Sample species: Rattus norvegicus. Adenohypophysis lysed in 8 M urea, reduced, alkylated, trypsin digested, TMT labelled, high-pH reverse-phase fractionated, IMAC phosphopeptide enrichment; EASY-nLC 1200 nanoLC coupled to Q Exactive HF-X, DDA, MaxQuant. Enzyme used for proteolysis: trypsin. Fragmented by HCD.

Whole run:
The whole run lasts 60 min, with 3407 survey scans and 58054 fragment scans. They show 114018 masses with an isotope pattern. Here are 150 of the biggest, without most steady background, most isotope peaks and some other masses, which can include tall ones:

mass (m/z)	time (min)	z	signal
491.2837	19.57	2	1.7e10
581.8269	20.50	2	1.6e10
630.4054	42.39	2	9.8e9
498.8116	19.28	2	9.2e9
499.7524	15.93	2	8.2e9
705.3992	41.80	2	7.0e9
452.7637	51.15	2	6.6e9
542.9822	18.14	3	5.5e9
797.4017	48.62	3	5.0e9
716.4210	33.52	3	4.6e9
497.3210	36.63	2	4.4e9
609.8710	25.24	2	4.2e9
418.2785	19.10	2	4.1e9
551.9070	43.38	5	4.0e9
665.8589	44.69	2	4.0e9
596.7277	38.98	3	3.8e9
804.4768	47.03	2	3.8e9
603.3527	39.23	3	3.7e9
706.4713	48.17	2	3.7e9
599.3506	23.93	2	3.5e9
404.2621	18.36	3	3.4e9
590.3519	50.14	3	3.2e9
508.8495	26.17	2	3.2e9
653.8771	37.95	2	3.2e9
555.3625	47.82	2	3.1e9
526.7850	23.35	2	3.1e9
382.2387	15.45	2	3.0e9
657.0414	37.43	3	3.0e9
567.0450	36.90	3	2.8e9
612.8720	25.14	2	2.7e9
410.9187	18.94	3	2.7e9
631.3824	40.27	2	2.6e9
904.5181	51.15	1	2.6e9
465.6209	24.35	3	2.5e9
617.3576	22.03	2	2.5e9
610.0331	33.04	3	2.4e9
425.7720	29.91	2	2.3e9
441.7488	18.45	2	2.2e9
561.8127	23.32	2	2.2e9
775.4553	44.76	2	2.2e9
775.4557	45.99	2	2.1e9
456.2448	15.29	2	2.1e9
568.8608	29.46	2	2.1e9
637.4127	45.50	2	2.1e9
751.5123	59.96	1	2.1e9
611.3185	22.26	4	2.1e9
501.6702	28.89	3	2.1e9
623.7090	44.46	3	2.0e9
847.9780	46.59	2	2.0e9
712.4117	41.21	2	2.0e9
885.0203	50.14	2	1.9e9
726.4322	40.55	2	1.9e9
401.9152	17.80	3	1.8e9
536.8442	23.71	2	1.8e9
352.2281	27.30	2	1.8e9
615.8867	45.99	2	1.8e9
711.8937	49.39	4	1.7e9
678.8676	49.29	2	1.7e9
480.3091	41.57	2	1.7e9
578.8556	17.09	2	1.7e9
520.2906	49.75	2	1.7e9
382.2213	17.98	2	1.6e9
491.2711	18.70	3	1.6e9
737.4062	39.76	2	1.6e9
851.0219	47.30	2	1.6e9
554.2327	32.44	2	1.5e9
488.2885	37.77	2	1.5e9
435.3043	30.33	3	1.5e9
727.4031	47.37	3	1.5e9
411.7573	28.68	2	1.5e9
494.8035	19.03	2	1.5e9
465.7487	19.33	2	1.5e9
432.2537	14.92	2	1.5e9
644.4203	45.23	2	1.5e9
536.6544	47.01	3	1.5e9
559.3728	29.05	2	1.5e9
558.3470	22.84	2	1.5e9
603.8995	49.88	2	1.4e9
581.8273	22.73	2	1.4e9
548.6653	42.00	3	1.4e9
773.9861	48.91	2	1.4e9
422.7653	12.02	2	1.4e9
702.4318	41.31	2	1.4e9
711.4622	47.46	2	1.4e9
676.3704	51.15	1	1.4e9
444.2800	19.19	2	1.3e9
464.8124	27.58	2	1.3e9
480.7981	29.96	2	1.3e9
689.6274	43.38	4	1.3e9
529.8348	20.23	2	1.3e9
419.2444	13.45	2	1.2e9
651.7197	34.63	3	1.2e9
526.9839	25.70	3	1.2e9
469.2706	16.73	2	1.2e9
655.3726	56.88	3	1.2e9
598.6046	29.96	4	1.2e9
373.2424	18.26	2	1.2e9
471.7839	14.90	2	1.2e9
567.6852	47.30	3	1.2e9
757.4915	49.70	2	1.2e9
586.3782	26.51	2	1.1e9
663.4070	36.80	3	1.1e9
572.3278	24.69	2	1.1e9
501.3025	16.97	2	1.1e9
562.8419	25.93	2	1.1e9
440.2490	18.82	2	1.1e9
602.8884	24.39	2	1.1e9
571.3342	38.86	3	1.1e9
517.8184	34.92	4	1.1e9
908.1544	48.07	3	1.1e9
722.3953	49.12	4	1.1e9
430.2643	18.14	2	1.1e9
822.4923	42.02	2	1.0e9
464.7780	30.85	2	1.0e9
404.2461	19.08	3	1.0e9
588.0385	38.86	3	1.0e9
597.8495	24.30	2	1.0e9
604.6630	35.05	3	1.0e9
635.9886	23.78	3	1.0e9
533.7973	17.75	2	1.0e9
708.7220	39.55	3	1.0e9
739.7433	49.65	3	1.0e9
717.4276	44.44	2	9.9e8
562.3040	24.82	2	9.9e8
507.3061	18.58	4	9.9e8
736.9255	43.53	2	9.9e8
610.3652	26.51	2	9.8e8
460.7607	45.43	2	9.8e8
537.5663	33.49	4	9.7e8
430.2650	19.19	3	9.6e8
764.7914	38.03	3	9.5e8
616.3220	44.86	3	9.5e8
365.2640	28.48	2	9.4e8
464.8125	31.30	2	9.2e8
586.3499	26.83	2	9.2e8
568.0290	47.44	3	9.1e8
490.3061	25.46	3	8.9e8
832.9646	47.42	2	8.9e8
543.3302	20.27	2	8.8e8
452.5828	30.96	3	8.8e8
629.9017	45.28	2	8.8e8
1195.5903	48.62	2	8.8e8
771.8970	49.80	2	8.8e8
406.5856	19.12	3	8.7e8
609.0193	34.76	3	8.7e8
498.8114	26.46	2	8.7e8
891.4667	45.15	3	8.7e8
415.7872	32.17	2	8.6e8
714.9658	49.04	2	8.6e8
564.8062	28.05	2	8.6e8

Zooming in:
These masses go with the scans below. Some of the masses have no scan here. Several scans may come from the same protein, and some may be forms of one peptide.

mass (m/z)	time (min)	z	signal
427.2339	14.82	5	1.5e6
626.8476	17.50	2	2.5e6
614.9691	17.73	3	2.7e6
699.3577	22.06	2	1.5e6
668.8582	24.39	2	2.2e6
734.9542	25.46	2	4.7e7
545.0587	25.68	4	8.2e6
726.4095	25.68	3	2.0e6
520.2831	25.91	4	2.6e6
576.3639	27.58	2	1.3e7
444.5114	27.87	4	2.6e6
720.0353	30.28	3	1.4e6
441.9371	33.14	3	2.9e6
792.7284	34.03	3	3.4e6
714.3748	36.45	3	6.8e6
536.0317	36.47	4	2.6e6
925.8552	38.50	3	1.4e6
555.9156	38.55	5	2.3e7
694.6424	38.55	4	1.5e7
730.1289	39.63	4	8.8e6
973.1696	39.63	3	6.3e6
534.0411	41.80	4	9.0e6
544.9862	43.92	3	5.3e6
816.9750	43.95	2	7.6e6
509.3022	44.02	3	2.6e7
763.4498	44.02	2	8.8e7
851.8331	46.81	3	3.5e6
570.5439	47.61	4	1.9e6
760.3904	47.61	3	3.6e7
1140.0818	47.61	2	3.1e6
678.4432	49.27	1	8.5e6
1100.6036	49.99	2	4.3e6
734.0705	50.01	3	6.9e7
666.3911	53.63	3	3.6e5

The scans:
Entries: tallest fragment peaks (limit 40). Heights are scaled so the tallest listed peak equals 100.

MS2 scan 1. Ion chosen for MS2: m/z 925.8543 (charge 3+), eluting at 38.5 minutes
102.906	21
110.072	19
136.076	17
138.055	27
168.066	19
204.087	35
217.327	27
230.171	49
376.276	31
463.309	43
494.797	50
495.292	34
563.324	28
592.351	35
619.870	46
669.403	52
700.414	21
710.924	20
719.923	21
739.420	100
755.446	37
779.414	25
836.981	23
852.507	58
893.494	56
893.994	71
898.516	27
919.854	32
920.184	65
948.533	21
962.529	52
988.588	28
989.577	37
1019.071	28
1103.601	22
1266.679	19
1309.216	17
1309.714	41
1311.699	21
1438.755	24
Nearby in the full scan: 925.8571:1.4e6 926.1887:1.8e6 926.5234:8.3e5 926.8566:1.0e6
Assignment: (+229.16)-TANK(+229.16)DHLVTAYNHLFESK(+229.16)
Match probability: 99%
From: peptidylprolyl isomerase (Fkbp3, A0A8I6AGJ8)
Peaks accounted for:
376.276 → y1
463.309 → y2
592.351 → y3
739.420 → y4
852.507 → y5
989.577 → y6
495.292 → y6^2
1103.601 → y7
1266.679 → y8
1438.755 → y10
988.588 → b5
494.797 → b5^2
563.324 → b6^2
619.870 → b7^2
669.403 → b8^2
719.923 → b9^2
755.446 → b10^2
836.981 → b11^2
893.994 → b12^2
962.529 → b13^2
1019.071 → b14^2
710.924 → b9-H2O^2
919.854 → precursor-H2O^3
920.184 → precursor-NH3^3
110.072 → immonium H
136.076 → immonium Y
230.171 → whole tag

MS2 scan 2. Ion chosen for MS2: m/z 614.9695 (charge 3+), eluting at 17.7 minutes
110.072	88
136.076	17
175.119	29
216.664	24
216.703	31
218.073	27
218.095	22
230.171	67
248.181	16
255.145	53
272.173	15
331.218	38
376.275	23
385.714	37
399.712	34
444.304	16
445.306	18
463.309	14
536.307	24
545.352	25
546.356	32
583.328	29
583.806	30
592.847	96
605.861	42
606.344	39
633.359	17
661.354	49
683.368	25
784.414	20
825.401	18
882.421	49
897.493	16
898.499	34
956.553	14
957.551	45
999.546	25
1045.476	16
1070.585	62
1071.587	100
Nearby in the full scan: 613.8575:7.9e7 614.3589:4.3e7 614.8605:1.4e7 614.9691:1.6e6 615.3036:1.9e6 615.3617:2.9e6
Assignment: (+229.16)-AISC(+57.02)HYGSSDC(+57.02)K(+229.16)
Match probability: 99%
From: Phytanoyl-CoA dioxygenase, peroxisomal (Phyh, P57093)
Peaks accounted for:
376.275 → y1
536.307 → y2
825.401 → y5
882.421 → y6
1045.476 → y7
661.354 → b4
399.712 → b5^2
633.359 → a4
110.072 → immonium H
136.076 → immonium Y
230.171 → whole tag

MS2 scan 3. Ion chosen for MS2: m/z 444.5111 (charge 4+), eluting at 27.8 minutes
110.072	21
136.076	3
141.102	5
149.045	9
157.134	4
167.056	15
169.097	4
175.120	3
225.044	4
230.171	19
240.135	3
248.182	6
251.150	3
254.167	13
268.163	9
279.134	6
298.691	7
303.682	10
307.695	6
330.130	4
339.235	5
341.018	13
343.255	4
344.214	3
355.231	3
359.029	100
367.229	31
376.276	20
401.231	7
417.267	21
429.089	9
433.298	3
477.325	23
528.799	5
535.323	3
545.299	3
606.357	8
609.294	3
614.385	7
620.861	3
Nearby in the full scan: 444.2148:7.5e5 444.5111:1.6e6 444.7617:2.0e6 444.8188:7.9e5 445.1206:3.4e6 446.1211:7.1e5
Assignment: (+229.16)-HPAAIVDDLHTK(+229.16)
Match probability: 99%
From: Bridge-like lipid transfer protein family member 1 (Bltp1, F1LVK0)
Peaks accounted for:
376.276 → y1
477.325 → y2
614.385 → y3
307.695 → y3^2
528.799 → y7^2
620.861 → y9^2
367.229 → b1
535.323 → b3
268.163 → b3^2
606.357 → b4
303.682 → b4^2
298.691 → y3-H2O^2
355.231 → y4-H2O^2
339.235 → a1
240.135 → PAA internal
330.130 → VDD internal
110.072 → immonium H
230.171 → whole tag

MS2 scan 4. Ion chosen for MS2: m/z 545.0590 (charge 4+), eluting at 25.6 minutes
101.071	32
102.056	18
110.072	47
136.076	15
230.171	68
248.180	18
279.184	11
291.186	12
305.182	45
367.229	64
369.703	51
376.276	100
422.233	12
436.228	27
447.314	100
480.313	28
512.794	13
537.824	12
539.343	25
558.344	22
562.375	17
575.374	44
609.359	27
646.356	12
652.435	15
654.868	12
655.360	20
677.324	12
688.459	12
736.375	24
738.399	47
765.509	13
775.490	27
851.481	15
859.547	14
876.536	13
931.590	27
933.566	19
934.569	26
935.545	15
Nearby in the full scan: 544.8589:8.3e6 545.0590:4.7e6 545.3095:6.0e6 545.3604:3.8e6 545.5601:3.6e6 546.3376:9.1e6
Assignment: (+229.16)-HLEELQANHTSLQAK(+229.16)
Match probability: 99%
From: Coiled-coil domain-containing protein 93 (Ccdc93, Q5BJT7)
Peaks accounted for:
376.276 → y1
447.314 → y2
575.374 → y3
688.459 → y4
775.490 → y5
876.536 → y6
367.229 → b1
480.313 → b2
609.359 → b3
305.182 → b3^2
738.399 → b4
369.703 → b4^2
851.481 → b5
558.344 → y3-NH3
654.868 → y10-H2O^2
655.360 → y10-NH3^2
736.375 → b11-H2O^2
101.071 → immonium Q
102.056 → immonium E
110.072 → immonium H
230.171 → whole tag

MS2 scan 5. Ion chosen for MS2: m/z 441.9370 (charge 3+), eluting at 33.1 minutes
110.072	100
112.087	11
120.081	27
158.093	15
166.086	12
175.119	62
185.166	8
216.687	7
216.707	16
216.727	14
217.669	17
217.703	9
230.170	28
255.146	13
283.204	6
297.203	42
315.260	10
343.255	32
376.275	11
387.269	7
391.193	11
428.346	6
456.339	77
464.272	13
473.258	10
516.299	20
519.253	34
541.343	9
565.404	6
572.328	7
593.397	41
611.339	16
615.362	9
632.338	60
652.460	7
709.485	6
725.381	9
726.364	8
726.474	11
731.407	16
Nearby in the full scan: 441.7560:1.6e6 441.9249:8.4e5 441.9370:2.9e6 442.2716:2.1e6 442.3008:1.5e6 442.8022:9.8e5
Assignment: (+229.16)-LIHVLQTDR
Match probability: 99%
From: General vesicular transport factor p115 (Uso1, P41542)
Peaks accounted for:
175.119 → y1
391.193 → y3
519.253 → y4
632.338 → y5
731.407 → y6
343.255 → b1
456.339 → b2
593.397 → b3
297.203 → b3^2
158.093 → y1-NH3
315.260 → a1
428.346 → a2
565.404 → a3
110.072 → immonium H
112.087 → immonium R-NH3
230.170 → whole tag

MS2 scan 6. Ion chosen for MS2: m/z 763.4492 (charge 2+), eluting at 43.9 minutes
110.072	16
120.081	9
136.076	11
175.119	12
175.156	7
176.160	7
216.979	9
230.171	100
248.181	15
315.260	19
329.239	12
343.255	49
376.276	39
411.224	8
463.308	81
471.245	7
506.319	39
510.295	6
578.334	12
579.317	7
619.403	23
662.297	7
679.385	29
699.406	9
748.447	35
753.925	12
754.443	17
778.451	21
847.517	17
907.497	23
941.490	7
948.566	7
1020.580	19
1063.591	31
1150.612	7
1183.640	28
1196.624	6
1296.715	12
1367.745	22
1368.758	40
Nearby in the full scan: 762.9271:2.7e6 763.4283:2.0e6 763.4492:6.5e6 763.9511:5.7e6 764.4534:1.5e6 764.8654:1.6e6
Assignment: (+229.16)-LYLEVTDSK(+229.16)
Match probability: 99%
From: General vesicular transport factor p115 (Uso1, P41542)
Peaks accounted for:
376.276 → y1
463.308 → y2
578.334 → y3
679.385 → y4
778.451 → y5
907.497 → y6
1020.580 → y7
1183.640 → y8
343.255 → b1
506.319 → b2
619.403 → b3
748.447 → b4
847.517 → b5
948.566 → b6
1063.591 → b7
1150.612 → b8
315.260 → a1
754.443 → precursor-H2O^2
136.076 → immonium Y
230.171 → whole tag

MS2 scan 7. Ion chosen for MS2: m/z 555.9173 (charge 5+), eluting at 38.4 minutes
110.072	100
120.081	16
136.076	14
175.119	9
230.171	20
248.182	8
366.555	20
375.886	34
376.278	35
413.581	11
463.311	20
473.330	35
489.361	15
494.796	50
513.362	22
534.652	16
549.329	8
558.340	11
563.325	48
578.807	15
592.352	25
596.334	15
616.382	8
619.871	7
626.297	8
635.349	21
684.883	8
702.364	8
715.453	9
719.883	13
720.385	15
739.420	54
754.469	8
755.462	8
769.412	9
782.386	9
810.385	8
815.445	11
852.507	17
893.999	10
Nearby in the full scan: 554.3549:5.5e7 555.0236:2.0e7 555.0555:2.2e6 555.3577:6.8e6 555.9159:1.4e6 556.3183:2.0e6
Same neutral mass as scan 1, in a different charge state and at about the same time. Recurring here: that scan's b6^2, b7^2, b12^2, y1, y2, y3, y4 and y5.
Assignment: (+229.16)-TANK(+229.16)DHLVTAYNHLFESK(+229.16)
Match probability: 99%
From: peptidylprolyl isomerase (Fkbp3, A0A8I6AGJ8)
Peaks accounted for:
376.278 → y1
463.311 → y2
592.352 → y3
739.420 → y4
852.507 → y5
719.883 → y10^2
769.412 → y11^2
494.796 → b5^2
563.325 → b6^2
375.886 → b6^3
619.871 → b7^2
413.581 → b7^3
893.999 → b12^2
596.334 → b12^3
110.072 → immonium H
120.081 → immonium F
136.076 → immonium Y
230.171 → whole tag
720.385 → y10^2 M+1

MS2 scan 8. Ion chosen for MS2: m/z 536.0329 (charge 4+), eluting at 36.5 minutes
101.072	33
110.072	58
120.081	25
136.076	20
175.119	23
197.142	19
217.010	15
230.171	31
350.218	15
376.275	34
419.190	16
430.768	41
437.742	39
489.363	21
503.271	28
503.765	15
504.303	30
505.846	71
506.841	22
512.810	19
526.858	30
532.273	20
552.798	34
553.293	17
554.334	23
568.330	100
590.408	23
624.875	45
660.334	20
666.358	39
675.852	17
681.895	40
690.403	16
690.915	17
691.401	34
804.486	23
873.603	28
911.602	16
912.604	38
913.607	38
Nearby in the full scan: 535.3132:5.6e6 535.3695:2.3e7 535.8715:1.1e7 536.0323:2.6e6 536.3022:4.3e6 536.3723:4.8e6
Assignment: (+229.16)-IHAAHDMVYTLQLEDR
Match probability: 90%
From: Fibronectin type III domain containing 3B (Fndc3b, A0ABK0LL52)
Peaks accounted for:
175.119 → y1
419.190 → y3
532.273 → y4
660.334 → y5
437.742 → b6^2
552.798 → b8^2
675.852 → b10-H2O^2
101.072 → immonium Q
110.072 → immonium H
136.076 → immonium Y
230.171 → whole tag

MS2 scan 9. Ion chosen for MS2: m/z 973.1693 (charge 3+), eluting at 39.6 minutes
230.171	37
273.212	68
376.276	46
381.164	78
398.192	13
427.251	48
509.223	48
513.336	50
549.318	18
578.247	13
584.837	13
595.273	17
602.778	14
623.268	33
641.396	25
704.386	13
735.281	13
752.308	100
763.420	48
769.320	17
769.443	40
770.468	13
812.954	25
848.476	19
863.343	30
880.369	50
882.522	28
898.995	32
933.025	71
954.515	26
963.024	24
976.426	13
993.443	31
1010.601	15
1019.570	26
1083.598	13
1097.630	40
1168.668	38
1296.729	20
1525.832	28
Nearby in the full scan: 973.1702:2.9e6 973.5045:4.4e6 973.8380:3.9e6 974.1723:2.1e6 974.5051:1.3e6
Assignment: (+229.16)-C(+47.98)QNEQLQTAVTQQASQIQQHK(+229.16)
Match probability: 90%
From: General vesicular transport factor p115 (Uso1, P41542)
Peaks accounted for:
376.276 → y1
513.336 → y2
641.396 → y3
1010.601 → y6
1097.630 → y7
549.318 → y7^2
1168.668 → y8
584.837 → y8^2
1296.729 → y9
1525.832 → y11
763.420 → y11^2
812.954 → y12^2
848.476 → y13^2
898.995 → y14^2
963.024 → y15^2
1019.570 → y16^2
1083.598 → y17^2
381.164 → b1
509.223 → b2
623.268 → b3
752.308 → b4
880.369 → b5
993.443 → b6
704.386 → y10-NH3^2
954.515 → y15-NH3^2
735.281 → b4-NH3
863.343 → b5-NH3
976.426 → b6-NH3
595.273 → a3
230.171 → whole tag

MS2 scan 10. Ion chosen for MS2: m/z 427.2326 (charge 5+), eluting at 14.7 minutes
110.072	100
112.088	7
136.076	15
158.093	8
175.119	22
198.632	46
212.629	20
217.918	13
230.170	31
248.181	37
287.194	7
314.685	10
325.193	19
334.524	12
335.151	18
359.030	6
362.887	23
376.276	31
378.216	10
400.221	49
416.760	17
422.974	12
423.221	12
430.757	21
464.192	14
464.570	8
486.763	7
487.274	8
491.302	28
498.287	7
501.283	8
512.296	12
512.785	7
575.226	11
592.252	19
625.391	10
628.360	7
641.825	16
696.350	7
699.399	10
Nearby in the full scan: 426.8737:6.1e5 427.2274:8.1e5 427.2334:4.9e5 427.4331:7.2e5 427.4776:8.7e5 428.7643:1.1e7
Assignment: unknown

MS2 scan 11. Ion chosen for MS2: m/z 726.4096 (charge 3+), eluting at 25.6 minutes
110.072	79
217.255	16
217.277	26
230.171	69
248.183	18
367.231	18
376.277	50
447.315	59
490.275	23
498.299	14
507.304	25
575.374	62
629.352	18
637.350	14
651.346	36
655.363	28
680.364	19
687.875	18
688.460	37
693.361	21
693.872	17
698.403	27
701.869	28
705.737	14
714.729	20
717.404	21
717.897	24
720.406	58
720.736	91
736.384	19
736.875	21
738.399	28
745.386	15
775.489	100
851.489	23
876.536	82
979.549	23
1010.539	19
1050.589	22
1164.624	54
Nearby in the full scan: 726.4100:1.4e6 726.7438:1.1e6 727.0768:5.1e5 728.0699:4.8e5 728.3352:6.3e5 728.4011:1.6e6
The same neutral mass as scan 4, in a different charge state and at about the same time. Shared peaks include that scan's b4, b5, y1, y2, y3, y4, y5 and y6.
Assignment: (+229.16)-HLEELQANHTSLQAK(+229.16)
Match probability: 99%
From: Coiled-coil domain-containing protein 93 (Ccdc93, Q5BJT7)
Peaks accounted for:
376.277 → y1
447.315 → y2
575.374 → y3
688.460 → y4
775.489 → y5
876.536 → y6
507.304 → y7^2
720.406 → y11^2
367.231 → b1
738.399 → b4
851.489 → b5
979.549 → b6
490.275 → b6^2
1050.589 → b7
1164.624 → b8
651.346 → b9^2
701.869 → b10^2
745.386 → b11^2
498.299 → y7-H2O^2
655.363 → y10-NH3^2
693.361 → b10-NH3^2
736.384 → b11-H2O^2
736.875 → b11-NH3^2
720.736 → precursor-NH3^3
110.072 → immonium H
230.171 → whole tag

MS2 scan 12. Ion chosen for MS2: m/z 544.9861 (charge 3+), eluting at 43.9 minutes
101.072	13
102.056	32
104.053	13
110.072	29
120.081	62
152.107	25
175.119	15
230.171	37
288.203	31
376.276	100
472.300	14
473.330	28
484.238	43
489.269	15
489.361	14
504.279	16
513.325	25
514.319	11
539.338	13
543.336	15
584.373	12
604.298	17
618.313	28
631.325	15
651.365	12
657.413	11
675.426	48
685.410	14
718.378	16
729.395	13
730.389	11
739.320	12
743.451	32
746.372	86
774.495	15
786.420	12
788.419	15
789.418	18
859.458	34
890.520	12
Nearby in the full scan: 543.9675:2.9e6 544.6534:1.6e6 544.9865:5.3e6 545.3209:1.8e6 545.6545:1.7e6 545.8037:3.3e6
Assignment: (+229.16)-QMEQIVEGIK(+229.16)
Match probability: 99%
From: Coiled-coil domain-containing protein 93 (Ccdc93, Q5BJT7)
Peaks accounted for:
376.276 → y1
489.361 → y2
675.426 → y4
774.495 → y5
489.269 → b2
618.313 → b3
746.372 → b4
859.458 → b5
657.413 → y4-H2O
718.378 → a4
101.072 → immonium Q
102.056 → immonium E
104.053 → immonium M
230.171 → whole tag

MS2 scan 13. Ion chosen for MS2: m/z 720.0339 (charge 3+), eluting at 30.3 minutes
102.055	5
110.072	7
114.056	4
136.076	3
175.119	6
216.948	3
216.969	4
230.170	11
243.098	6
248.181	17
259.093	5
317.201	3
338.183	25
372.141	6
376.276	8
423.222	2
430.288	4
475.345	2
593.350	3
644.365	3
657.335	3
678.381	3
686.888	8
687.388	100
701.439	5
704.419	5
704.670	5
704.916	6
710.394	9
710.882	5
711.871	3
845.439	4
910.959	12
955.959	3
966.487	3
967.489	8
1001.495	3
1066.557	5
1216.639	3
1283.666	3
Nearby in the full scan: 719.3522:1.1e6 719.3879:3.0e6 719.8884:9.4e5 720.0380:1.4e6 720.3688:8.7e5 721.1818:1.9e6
Assignment: (+229.16)-IHAAHDM(+15.99)VYTLQ(+0.98)LEDR
Match probability: 40%
Other contenders: (+229.16)-SLDLFNC(+57.02)EVTNLNAYR, probability 5%
From: Fibronectin type III domain containing 3B (Fndc3b, A0ABK0LL52), if the peptide is right
Peaks accounted for (first sequence):
175.119 → y1
102.055 → immonium E
110.072 → immonium H
136.076 → immonium Y
230.170 → whole tag

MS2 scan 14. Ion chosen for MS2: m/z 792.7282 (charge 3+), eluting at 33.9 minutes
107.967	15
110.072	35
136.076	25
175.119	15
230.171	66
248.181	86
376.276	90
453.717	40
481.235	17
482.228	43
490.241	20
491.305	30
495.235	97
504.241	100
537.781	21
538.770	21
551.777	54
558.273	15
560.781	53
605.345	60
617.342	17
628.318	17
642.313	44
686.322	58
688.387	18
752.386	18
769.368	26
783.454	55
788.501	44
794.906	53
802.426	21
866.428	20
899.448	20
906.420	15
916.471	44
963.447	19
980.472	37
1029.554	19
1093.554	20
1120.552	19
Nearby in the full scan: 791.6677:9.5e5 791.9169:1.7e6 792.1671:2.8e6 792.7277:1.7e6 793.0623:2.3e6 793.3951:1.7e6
Assignment: (+42.01)-MDIRPNHTIYINNM(+15.99)NDK(+229.16)
Match probability: 99%
From: Small nuclear ribonucleoprotein polypeptide B2 (Snrpb2, A0ABK0KZ46)
Peaks accounted for:
376.276 → y1
491.305 → y2
605.345 → y3
752.386 → y4
866.428 → y5
980.472 → y6
1093.554 → y7
558.273 → b4
769.368 → b6
906.420 → b7
453.717 → b7^2
504.241 → b8^2
1120.552 → b9
560.781 → b9^2
642.313 → b10^2
688.387 → y4-CH4SO
802.426 → y5-CH4SO
916.471 → y6-CH4SO
963.447 → y6-NH3
482.228 → y6-NH3^2
1029.554 → y7-CH4SO
538.770 → y7-NH3^2
495.235 → b8-H2O^2
551.777 → b9-H2O^2
110.072 → immonium H
136.076 → immonium Y
230.171 → whole tag

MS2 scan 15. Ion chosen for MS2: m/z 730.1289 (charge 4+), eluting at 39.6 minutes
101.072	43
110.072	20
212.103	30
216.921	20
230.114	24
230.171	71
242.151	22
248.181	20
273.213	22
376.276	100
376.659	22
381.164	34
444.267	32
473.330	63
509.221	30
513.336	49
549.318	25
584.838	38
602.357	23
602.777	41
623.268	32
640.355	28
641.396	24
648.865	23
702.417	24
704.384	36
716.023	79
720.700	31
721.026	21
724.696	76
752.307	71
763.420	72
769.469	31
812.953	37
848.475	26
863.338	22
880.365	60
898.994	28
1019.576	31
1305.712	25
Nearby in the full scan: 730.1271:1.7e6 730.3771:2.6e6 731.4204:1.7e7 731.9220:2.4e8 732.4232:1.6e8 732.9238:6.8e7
Same neutral mass as scan 9, in a different charge state and at about the same time. Shared peaks include that scan's y3, y7^2, y8^2, y11^2, y12^2, y13^2, y14^2 and y16^2.
Assignment: (+229.16)-C(+47.98)QNEQLQTAVTQQASQIQQHK(+229.16)
Match probability: 90%
From: General vesicular transport factor p115 (Uso1, P41542)
Peaks accounted for:
376.276 → y1
513.336 → y2
641.396 → y3
549.318 → y7^2
584.838 → y8^2
648.865 → y9^2
763.420 → y11^2
812.953 → y12^2
848.475 → y13^2
898.994 → y14^2
1019.576 → y16^2
381.164 → b1
509.221 → b2
623.268 → b3
752.307 → b4
880.365 → b5
640.355 → y9-NH3^2
704.384 → y10-NH3^2
863.338 → b5-NH3
212.103 → QT-H2O internal
230.114 → QT internal
242.151 → QL internal
101.072 → immonium Q
110.072 → immonium H
230.171 → whole tag

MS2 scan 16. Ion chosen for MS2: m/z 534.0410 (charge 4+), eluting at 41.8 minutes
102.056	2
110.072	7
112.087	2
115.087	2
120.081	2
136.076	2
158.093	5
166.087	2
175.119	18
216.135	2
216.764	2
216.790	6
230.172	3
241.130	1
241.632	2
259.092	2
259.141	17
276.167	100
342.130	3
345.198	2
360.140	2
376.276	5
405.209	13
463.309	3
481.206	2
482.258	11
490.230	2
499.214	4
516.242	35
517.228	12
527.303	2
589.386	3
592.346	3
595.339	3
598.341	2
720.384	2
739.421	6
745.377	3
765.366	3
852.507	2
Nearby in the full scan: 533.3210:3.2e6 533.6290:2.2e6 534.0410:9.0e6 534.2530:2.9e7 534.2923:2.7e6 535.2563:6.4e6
Compared with scan 1, the neutral mass is about 642.41 Da lighter. Recurring here: scan 1's y1, y2, y4 and y5.
Assignment: (+229.16)-DHLVTAYN(+0.98)HLFESK(+229.16)
Match probability: 90%
From: peptidylprolyl isomerase (Fkbp3, A0A8I6AGJ8)
Peaks accounted for:
376.276 → y1
463.309 → y2
739.421 → y4
852.507 → y5
345.198 → b1
482.258 → b2
241.632 → b2^2
595.339 → b3
102.056 → immonium E
110.072 → immonium H
120.081 → immonium F
136.076 → immonium Y
230.172 → whole tag

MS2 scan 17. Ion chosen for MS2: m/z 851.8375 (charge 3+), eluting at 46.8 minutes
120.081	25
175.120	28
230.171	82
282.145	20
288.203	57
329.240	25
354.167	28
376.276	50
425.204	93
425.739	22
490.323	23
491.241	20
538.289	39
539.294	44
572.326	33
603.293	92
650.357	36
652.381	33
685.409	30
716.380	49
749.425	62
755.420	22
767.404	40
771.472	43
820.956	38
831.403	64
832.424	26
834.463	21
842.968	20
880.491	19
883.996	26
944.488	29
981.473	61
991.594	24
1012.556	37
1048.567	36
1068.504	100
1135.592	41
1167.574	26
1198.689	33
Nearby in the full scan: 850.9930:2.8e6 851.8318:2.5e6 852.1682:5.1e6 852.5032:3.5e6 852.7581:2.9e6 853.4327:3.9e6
Assignment: (+229.16)-VQDILSGIEK(+229.16)PQVSNIQAR
Match probability: 90%
From: Fibronectin type III domain containing 3B (Fndc3b, A0ABK0LL52)
Peaks accounted for:
175.120 → y1
1012.556 → y9
991.594 → y16^2
329.240 → b1
572.326 → b3
685.409 → b4
771.472 → b10^2
230.171 → whole tag

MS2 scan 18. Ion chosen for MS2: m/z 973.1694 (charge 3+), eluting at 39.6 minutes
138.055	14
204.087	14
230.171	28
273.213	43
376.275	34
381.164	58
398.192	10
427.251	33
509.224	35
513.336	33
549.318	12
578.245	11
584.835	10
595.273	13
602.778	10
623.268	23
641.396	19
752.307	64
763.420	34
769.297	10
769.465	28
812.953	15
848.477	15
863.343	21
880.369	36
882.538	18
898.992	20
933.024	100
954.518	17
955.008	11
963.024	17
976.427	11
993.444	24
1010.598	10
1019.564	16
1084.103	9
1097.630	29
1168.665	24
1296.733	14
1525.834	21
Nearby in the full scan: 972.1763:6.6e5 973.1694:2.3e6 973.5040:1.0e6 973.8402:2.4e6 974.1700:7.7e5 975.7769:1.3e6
Same neutral mass as scan 15, at another charge and at about the same time. The peaks in common include that scan's y3, y7^2, y8^2, y11^2, y12^2, y13^2, y14^2 and y16^2.
Assignment: (+229.16)-C(+47.98)QNEQLQTAVTQQASQIQQHK(+229.16)
Match probability: 90%
From: General vesicular transport factor p115 (Uso1, P41542)
Peaks accounted for:
376.275 → y1
513.336 → y2
641.396 → y3
882.538 → y5
1010.598 → y6
1097.630 → y7
549.318 → y7^2
1168.665 → y8
584.835 → y8^2
1296.733 → y9
1525.834 → y11
763.420 → y11^2
812.953 → y12^2
848.477 → y13^2
898.992 → y14^2
963.024 → y15^2
1019.564 → y16^2
381.164 → b1
509.224 → b2
623.268 → b3
752.307 → b4
880.369 → b5
993.444 → b6
954.518 → y15-NH3^2
863.343 → b5-NH3
976.427 → b6-NH3
595.273 → a3
230.171 → whole tag

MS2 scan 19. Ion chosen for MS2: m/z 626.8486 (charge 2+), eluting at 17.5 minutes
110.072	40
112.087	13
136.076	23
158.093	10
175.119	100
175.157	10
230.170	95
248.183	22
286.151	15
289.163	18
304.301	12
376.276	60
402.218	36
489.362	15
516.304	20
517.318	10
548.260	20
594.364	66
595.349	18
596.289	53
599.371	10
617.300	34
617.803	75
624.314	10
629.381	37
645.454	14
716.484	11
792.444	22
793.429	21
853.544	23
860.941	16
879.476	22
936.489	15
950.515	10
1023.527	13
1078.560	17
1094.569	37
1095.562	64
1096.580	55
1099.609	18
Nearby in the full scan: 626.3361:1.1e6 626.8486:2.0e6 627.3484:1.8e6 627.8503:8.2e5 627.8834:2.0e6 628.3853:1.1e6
Assignment: (+229.16)-SQALYSAQR
Match probability: 99%
From: Bridge-like lipid transfer protein family member 1 (Bltp1, F1LVK0)
Peaks accounted for:
175.119 → y1
624.314 → y5
936.489 → y8
629.381 → b4
792.444 → b5
879.476 → b6
950.515 → b7
158.093 → y1-NH3
286.151 → y2-NH3
112.087 → immonium R-NH3
136.076 → immonium Y
230.170 → whole tag

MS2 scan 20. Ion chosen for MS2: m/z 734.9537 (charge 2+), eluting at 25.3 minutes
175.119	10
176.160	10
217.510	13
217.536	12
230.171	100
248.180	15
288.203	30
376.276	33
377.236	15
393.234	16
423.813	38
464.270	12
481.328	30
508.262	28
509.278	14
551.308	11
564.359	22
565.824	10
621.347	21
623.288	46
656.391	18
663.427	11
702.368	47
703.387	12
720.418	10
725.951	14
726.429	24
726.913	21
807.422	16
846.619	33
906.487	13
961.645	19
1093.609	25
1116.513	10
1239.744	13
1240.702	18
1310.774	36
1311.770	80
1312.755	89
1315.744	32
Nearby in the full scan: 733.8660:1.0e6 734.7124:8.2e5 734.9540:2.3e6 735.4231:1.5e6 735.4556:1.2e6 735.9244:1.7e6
Assignment: no confident match

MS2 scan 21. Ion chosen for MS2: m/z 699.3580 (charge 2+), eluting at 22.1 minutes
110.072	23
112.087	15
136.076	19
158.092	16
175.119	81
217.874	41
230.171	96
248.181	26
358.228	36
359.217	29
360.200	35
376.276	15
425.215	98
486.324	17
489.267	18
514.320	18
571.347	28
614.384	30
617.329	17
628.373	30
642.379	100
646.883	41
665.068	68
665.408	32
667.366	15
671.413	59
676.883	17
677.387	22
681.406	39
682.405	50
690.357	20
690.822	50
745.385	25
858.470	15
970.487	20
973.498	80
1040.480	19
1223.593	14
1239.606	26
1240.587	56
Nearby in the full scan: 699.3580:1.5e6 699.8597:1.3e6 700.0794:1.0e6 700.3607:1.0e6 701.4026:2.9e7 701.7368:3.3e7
Assignment: (+229.16)-QMQQIDYSR
Match probability: 99%
From: Bridge-like lipid transfer protein family member 1 (Bltp1, F1LVK0)
Peaks accounted for:
175.119 → y1
425.215 → y3
1040.480 → y8
358.228 → b1
489.267 → b2
617.329 → b3
745.385 → b4
858.470 → b5
973.498 → b6
1223.593 → b8
158.092 → y1-NH3
690.357 → precursor-H2O^2
112.087 → immonium R-NH3
136.076 → immonium Y
230.171 → whole tag

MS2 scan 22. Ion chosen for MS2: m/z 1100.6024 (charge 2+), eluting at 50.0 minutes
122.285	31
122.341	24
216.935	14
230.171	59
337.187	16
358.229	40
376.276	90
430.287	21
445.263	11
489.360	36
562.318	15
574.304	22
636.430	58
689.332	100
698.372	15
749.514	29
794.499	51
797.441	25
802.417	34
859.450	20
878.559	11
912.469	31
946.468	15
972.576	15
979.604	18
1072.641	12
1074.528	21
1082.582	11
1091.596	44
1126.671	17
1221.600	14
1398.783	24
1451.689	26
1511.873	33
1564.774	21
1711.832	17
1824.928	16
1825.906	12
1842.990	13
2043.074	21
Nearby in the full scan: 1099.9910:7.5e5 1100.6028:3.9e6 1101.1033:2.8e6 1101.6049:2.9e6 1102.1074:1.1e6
Assignment: (+229.16)-QSEDLGSQFTEIFIK(+229.16)
Match probability: 99%
From: General vesicular transport factor p115 (Uso1, P41542)
Peaks accounted for:
376.276 → y1
489.360 → y2
636.430 → y3
749.514 → y4
878.559 → y5
979.604 → y6
1126.671 → y7
1398.783 → y10
1511.873 → y11
1842.990 → y14
358.229 → b1
445.263 → b2
574.304 → b3
689.332 → b4
802.417 → b5
946.468 → b7
1074.528 → b8
1221.600 → b9
1451.689 → b11
1564.774 → b12
1711.832 → b13
1824.928 → b14
1091.596 → precursor-H2O^2
230.171 → whole tag

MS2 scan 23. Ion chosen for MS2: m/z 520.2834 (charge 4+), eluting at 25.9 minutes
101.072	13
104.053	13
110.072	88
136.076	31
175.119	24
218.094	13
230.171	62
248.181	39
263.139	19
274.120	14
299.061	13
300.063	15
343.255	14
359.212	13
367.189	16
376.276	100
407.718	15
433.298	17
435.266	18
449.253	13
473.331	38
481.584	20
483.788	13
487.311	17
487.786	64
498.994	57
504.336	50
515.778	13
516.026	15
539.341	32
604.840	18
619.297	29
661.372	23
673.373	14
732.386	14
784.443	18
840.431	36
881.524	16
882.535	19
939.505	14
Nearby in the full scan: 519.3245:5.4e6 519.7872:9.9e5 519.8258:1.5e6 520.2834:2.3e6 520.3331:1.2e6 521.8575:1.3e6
Assignment: no reliable match

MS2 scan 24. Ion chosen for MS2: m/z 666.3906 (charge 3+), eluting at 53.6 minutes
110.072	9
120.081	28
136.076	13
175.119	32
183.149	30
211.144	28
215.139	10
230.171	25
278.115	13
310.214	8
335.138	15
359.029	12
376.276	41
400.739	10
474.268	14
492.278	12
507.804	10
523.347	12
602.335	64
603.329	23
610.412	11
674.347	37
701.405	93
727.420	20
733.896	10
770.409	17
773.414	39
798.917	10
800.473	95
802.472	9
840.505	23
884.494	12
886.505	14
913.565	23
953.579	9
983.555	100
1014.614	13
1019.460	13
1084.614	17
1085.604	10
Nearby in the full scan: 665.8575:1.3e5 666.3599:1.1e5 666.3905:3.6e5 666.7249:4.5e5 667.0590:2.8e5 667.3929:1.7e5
Assignment: (+229.16)-GTVDVVLTPLVAEALDR
Match probability: 99%
From: Bridge-like lipid transfer protein family member 1 (Bltp1, F1LVK0)
Peaks accounted for:
175.119 → y1
474.268 → y4
674.347 → y6
773.414 → y7
886.505 → y8
983.555 → y9
492.278 → y9^2
1084.614 → y10
602.335 → b4
701.405 → b5
800.473 → b6
913.565 → b7
1014.614 → b8
183.149 → PL-CO internal
211.144 → PL internal
215.139 → LT internal
310.214 → PLV internal
230.171 → whole tag

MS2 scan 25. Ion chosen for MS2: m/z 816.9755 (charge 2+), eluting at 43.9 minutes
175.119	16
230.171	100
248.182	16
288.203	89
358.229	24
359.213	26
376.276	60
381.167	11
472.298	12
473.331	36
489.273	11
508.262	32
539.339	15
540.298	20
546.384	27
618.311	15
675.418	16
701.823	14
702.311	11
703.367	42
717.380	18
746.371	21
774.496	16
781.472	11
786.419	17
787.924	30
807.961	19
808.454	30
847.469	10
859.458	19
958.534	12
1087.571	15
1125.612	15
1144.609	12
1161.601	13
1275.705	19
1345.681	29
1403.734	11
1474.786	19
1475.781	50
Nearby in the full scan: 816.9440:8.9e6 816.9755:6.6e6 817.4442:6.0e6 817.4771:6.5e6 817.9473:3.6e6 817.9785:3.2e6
Same neutral mass as scan 12, at another charge and at about the same time. Recurring here: that scan's b2, b3, b4, b5, y1, y4 and y5.
Assignment: (+229.16)-QMEQIVEGIK(+229.16)
Match probability: 99%
From: Coiled-coil domain-containing protein 93 (Ccdc93, Q5BJT7)
Peaks accounted for:
376.276 → y1
546.384 → y3
675.418 → y4
774.496 → y5
1275.705 → y9
358.229 → b1
489.273 → b2
618.311 → b3
746.371 → b4
859.458 → b5
958.534 → b6
1087.571 → b7
1144.609 → b8
807.961 → precursor-H2O^2
808.454 → precursor-NH3^2
230.171 → whole tag

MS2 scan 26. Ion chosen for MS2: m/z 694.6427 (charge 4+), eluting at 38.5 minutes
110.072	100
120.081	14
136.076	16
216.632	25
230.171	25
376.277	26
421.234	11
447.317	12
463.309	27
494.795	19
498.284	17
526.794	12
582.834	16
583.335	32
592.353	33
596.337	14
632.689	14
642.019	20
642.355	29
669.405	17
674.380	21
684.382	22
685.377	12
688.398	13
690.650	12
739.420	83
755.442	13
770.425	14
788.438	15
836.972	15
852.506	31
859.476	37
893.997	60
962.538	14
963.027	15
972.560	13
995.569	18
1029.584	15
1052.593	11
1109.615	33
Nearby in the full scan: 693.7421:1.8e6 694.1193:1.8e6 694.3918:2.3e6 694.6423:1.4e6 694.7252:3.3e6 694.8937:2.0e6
Same neutral mass as scan 1, at another charge and at about the same time. The peaks in common include that scan's b11^2, b12^2, b13^2, y1, y2, y3, y4 and y5.
Assignment: (+229.16)-TANK(+229.16)DHLVTAYNHLFESK(+229.16)
Match probability: 99%
From: peptidylprolyl isomerase (Fkbp3, A0A8I6AGJ8)
Peaks accounted for:
376.277 → y1
463.309 → y2
592.353 → y3
739.420 → y4
852.506 → y5
494.795 → b5^2
669.405 → b8^2
755.442 → b10^2
836.972 → b11^2
893.997 → b12^2
596.337 → b12^3
962.538 → b13^2
642.019 → b13^3
498.284 → b3-H2O
110.072 → immonium H
120.081 → immonium F
136.076 → immonium Y
230.171 → whole tag
642.355 → b13^3 M+1
Probably mixed in: (+229.16)-LEAASSALGGPTLTHAVTR [z=3] - y5 583.335, y6 684.382, b6 788.438, b7 859.476, b8 972.560, y9 995.569, b9 1029.584, y10 1052.593, y11 1109.615

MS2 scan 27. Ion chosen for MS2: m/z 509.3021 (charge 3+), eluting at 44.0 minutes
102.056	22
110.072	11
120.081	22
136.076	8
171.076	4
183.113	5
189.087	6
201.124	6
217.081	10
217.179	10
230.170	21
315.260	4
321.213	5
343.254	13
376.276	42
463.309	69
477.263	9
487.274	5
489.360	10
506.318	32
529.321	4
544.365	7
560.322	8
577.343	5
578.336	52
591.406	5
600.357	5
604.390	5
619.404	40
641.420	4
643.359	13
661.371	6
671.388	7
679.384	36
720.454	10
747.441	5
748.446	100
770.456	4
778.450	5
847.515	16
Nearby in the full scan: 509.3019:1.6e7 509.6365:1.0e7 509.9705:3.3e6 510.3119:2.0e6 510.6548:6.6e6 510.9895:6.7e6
Same neutral mass as scan 6, at another charge and at about the same time. Shared peaks include scan 6's b3, b4, b5, y1, y2, y3, y4 and y5.
Assignment: (+229.16)-LYLEVTDSK(+229.16)
Match probability: 99%
From: General vesicular transport factor p115 (Uso1, P41542)
Peaks accounted for:
376.276 → y1
463.309 → y2
578.336 → y3
679.384 → y4
778.450 → y5
343.254 → b1
506.318 → b2
619.404 → b3
748.446 → b4
847.515 → b5
560.322 → y3-H2O
661.371 → y4-H2O
315.260 → a1
591.406 → a3
720.454 → a4
183.113 → VT-H2O internal
189.087 → TD-CO internal
201.124 → VT internal
217.081 → TD internal
102.056 → immonium E
136.076 → immonium Y
230.170 → whole tag

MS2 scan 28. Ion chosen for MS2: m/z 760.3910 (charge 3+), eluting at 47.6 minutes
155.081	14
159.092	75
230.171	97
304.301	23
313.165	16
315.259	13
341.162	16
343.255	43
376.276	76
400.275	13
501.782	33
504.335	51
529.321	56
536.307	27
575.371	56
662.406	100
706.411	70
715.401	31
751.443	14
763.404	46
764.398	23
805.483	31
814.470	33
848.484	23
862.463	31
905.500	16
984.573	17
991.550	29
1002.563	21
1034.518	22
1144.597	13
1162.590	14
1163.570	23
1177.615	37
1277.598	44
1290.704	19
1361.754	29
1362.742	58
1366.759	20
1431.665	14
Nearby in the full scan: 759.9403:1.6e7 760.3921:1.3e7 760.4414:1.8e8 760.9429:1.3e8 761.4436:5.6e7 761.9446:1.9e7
Assignment: (+229.16)-AWFEVGDENPGWSAQK(+229.16)
Match probability: 99%
From: General vesicular transport factor p115 (Uso1, P41542)
Peaks accounted for:
376.276 → y1
504.335 → y2
575.371 → y3
662.406 → y4
848.484 → y5
905.500 → y6
1002.563 → y7
501.782 → y7^2
763.404 → b4
862.463 → b5
1034.518 → b7
1163.570 → b8
1277.598 → b9
1431.665 → b11
155.081 → PG internal
341.162 → PGW internal
159.092 → immonium W
230.171 → whole tag
Probably mixed in: (+229.16)-LGEWVGLC(+57.02)K(+229.16) [z=2] - b2 400.275, b3 529.321, y2 536.307, y4 706.411, b4 715.401, y5 805.483, b5 814.470, b7 984.573, b8 1144.597

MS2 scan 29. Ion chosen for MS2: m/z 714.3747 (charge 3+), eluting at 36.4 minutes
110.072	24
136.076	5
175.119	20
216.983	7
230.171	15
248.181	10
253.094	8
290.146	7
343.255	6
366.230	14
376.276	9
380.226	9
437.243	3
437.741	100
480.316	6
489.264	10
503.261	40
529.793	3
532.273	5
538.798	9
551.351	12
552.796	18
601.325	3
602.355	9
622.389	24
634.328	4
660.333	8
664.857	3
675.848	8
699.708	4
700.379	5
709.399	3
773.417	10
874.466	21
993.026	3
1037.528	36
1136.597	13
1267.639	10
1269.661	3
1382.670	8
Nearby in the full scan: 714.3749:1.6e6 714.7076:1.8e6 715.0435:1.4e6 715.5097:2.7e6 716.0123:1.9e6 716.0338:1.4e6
The same neutral mass as scan 8, at another charge and at about the same time. Shared peaks include scan 8's b6^2, b8^2, y1, y4 and y5.
Assignment: (+229.16)-IHAAHDMVYTLQLEDR
Match probability: 99%
From: Fibronectin type III domain containing 3B (Fndc3b, A0ABK0LL52)
Peaks accounted for:
175.119 → y1
290.146 → y2
532.273 → y4
660.333 → y5
773.417 → y6
1037.528 → y8
1136.597 → y9
1382.670 → y11
343.255 → b1
480.316 → b2
551.351 → b3
622.389 → b4
380.226 → b5^2
437.741 → b6^2
503.261 → b7^2
552.796 → b8^2
1267.639 → b9
634.328 → b9^2
675.848 → b10-H2O^2
253.094 → HD internal
110.072 → immonium H
136.076 → immonium Y
230.171 → whole tag

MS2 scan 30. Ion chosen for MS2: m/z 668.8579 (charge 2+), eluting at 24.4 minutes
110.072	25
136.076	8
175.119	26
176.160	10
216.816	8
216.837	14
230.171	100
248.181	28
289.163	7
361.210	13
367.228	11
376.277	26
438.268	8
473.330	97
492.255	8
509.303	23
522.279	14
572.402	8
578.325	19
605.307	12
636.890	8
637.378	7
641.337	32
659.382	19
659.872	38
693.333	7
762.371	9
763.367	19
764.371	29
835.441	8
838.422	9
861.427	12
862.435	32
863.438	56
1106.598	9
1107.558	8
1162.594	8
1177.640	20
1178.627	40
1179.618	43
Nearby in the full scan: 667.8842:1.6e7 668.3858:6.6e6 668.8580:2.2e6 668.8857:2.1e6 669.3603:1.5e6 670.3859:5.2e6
Assignment: (+229.16)-SSETFGPAGVR
Match probability: 60%
From: Bridge-like lipid transfer protein family member 1 (Bltp1, F1LVK0), if the peptide is right
Peaks accounted for:
175.119 → y1
838.422 → b6
1162.594 → b10
763.367 → b5-H2O
230.171 → whole tag

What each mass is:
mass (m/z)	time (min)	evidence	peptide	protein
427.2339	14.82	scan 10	unassigned	-
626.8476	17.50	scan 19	(+229.16)-SQALYSAQR	Bltp1
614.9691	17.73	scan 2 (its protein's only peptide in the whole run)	(+229.16)-AISC(+57.02)HYGSSDC(+57.02)K(+229.16)	Phyh (rests on one peptide)
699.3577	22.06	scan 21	(+229.16)-QMQQIDYSR	Bltp1
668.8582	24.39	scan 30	(+229.16)-SSETFGPAGVR (uncertain)	Bltp1, if the peptide is right
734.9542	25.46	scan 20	unassigned	-
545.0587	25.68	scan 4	(+229.16)-HLEELQANHTSLQAK(+229.16)	Ccdc93
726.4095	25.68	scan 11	(+229.16)-HLEELQANHTSLQAK(+229.16)	Ccdc93
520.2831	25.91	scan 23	unassigned	-
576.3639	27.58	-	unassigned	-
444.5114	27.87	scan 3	(+229.16)-HPAAIVDDLHTK(+229.16)	Bltp1
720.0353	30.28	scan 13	(+229.16)-IHAAHDM(+15.99)VYTLQ(+0.98)LEDR (only a guess)	Fndc3b, if the peptide is right
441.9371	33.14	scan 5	(+229.16)-LIHVLQTDR	Uso1
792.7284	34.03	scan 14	(+42.01)-MDIRPNHTIYINNM(+15.99)NDK(+229.16)	Snrpb2
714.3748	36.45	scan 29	(+229.16)-IHAAHDMVYTLQLEDR	Fndc3b
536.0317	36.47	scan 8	(+229.16)-IHAAHDMVYTLQLEDR	Fndc3b
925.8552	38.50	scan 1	(+229.16)-TANK(+229.16)DHLVTAYNHLFESK(+229.16)	Fkbp3
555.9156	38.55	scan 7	(+229.16)-TANK(+229.16)DHLVTAYNHLFESK(+229.16)	Fkbp3
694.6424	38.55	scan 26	(+229.16)-TANK(+229.16)DHLVTAYNHLFESK(+229.16)	Fkbp3
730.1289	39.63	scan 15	(+229.16)-C(+47.98)QNEQLQTAVTQQASQIQQHK(+229.16)	Uso1
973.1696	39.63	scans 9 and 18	(+229.16)-C(+47.98)QNEQLQTAVTQQASQIQQHK(+229.16)	Uso1
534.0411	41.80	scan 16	(+229.16)-DHLVTAYN(+0.98)HLFESK(+229.16)	Fkbp3
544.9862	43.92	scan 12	(+229.16)-QMEQIVEGIK(+229.16)	Ccdc93
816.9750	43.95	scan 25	(+229.16)-QMEQIVEGIK(+229.16)	Ccdc93
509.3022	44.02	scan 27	(+229.16)-LYLEVTDSK(+229.16)	Uso1
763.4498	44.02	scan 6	(+229.16)-LYLEVTDSK(+229.16)	Uso1
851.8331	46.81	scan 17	(+229.16)-VQDILSGIEK(+229.16)PQVSNIQAR	Fndc3b
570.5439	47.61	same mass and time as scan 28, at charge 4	(+229.16)-AWFEVGDENPGWSAQK(+229.16)	Uso1
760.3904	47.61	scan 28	(+229.16)-AWFEVGDENPGWSAQK(+229.16)	Uso1
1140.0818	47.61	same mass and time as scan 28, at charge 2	(+229.16)-AWFEVGDENPGWSAQK(+229.16)	Uso1
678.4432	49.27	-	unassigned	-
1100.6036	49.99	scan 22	(+229.16)-QSEDLGSQFTEIFIK(+229.16)	Uso1
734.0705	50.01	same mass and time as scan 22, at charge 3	(+229.16)-QSEDLGSQFTEIFIK(+229.16)	Uso1
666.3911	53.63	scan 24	(+229.16)-GTVDVVLTPLVAEALDR	Bltp1

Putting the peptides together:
- Scans 1, 7, 16 and 26: 2 peptides of peptidylprolyl isomerase (Fkbp3, A0A8I6AGJ8). These scans cover residues 53-70 of its 251 residues.
- Scans 3, 19, 21 and 24: 4 peptides of Bridge-like lipid transfer protein family member 1 (Bltp1, F1LVK0). These scans cover residues 1422-1430, 1623-1639, 1652-1663 and 2857-2865 of its 5042 residues. Scan 30 may belong here too.
- Scans 4, 11, 12 and 25: 2 peptides of Coiled-coil domain-containing protein 93 (Ccdc93, Q5BJT7). These scans cover residues 332-346 and 560-569 of its 629 residues.
- Scans 5, 6, 9, 15, 18, 22, 27 and 28: 5 peptides of General vesicular transport factor p115 (Uso1, P41542). These scans cover residues 65-73, 105-119, 261-276, 678-698 and 895-903 of its 959 residues.
- Scans 8, 17 and 29: 2 peptides of Fibronectin type III domain containing 3B (Fndc3b, A0ABK0LL52). These scans cover residues 275-293 and 988-1003 of its 1207 residues. Scan 13 may belong here too.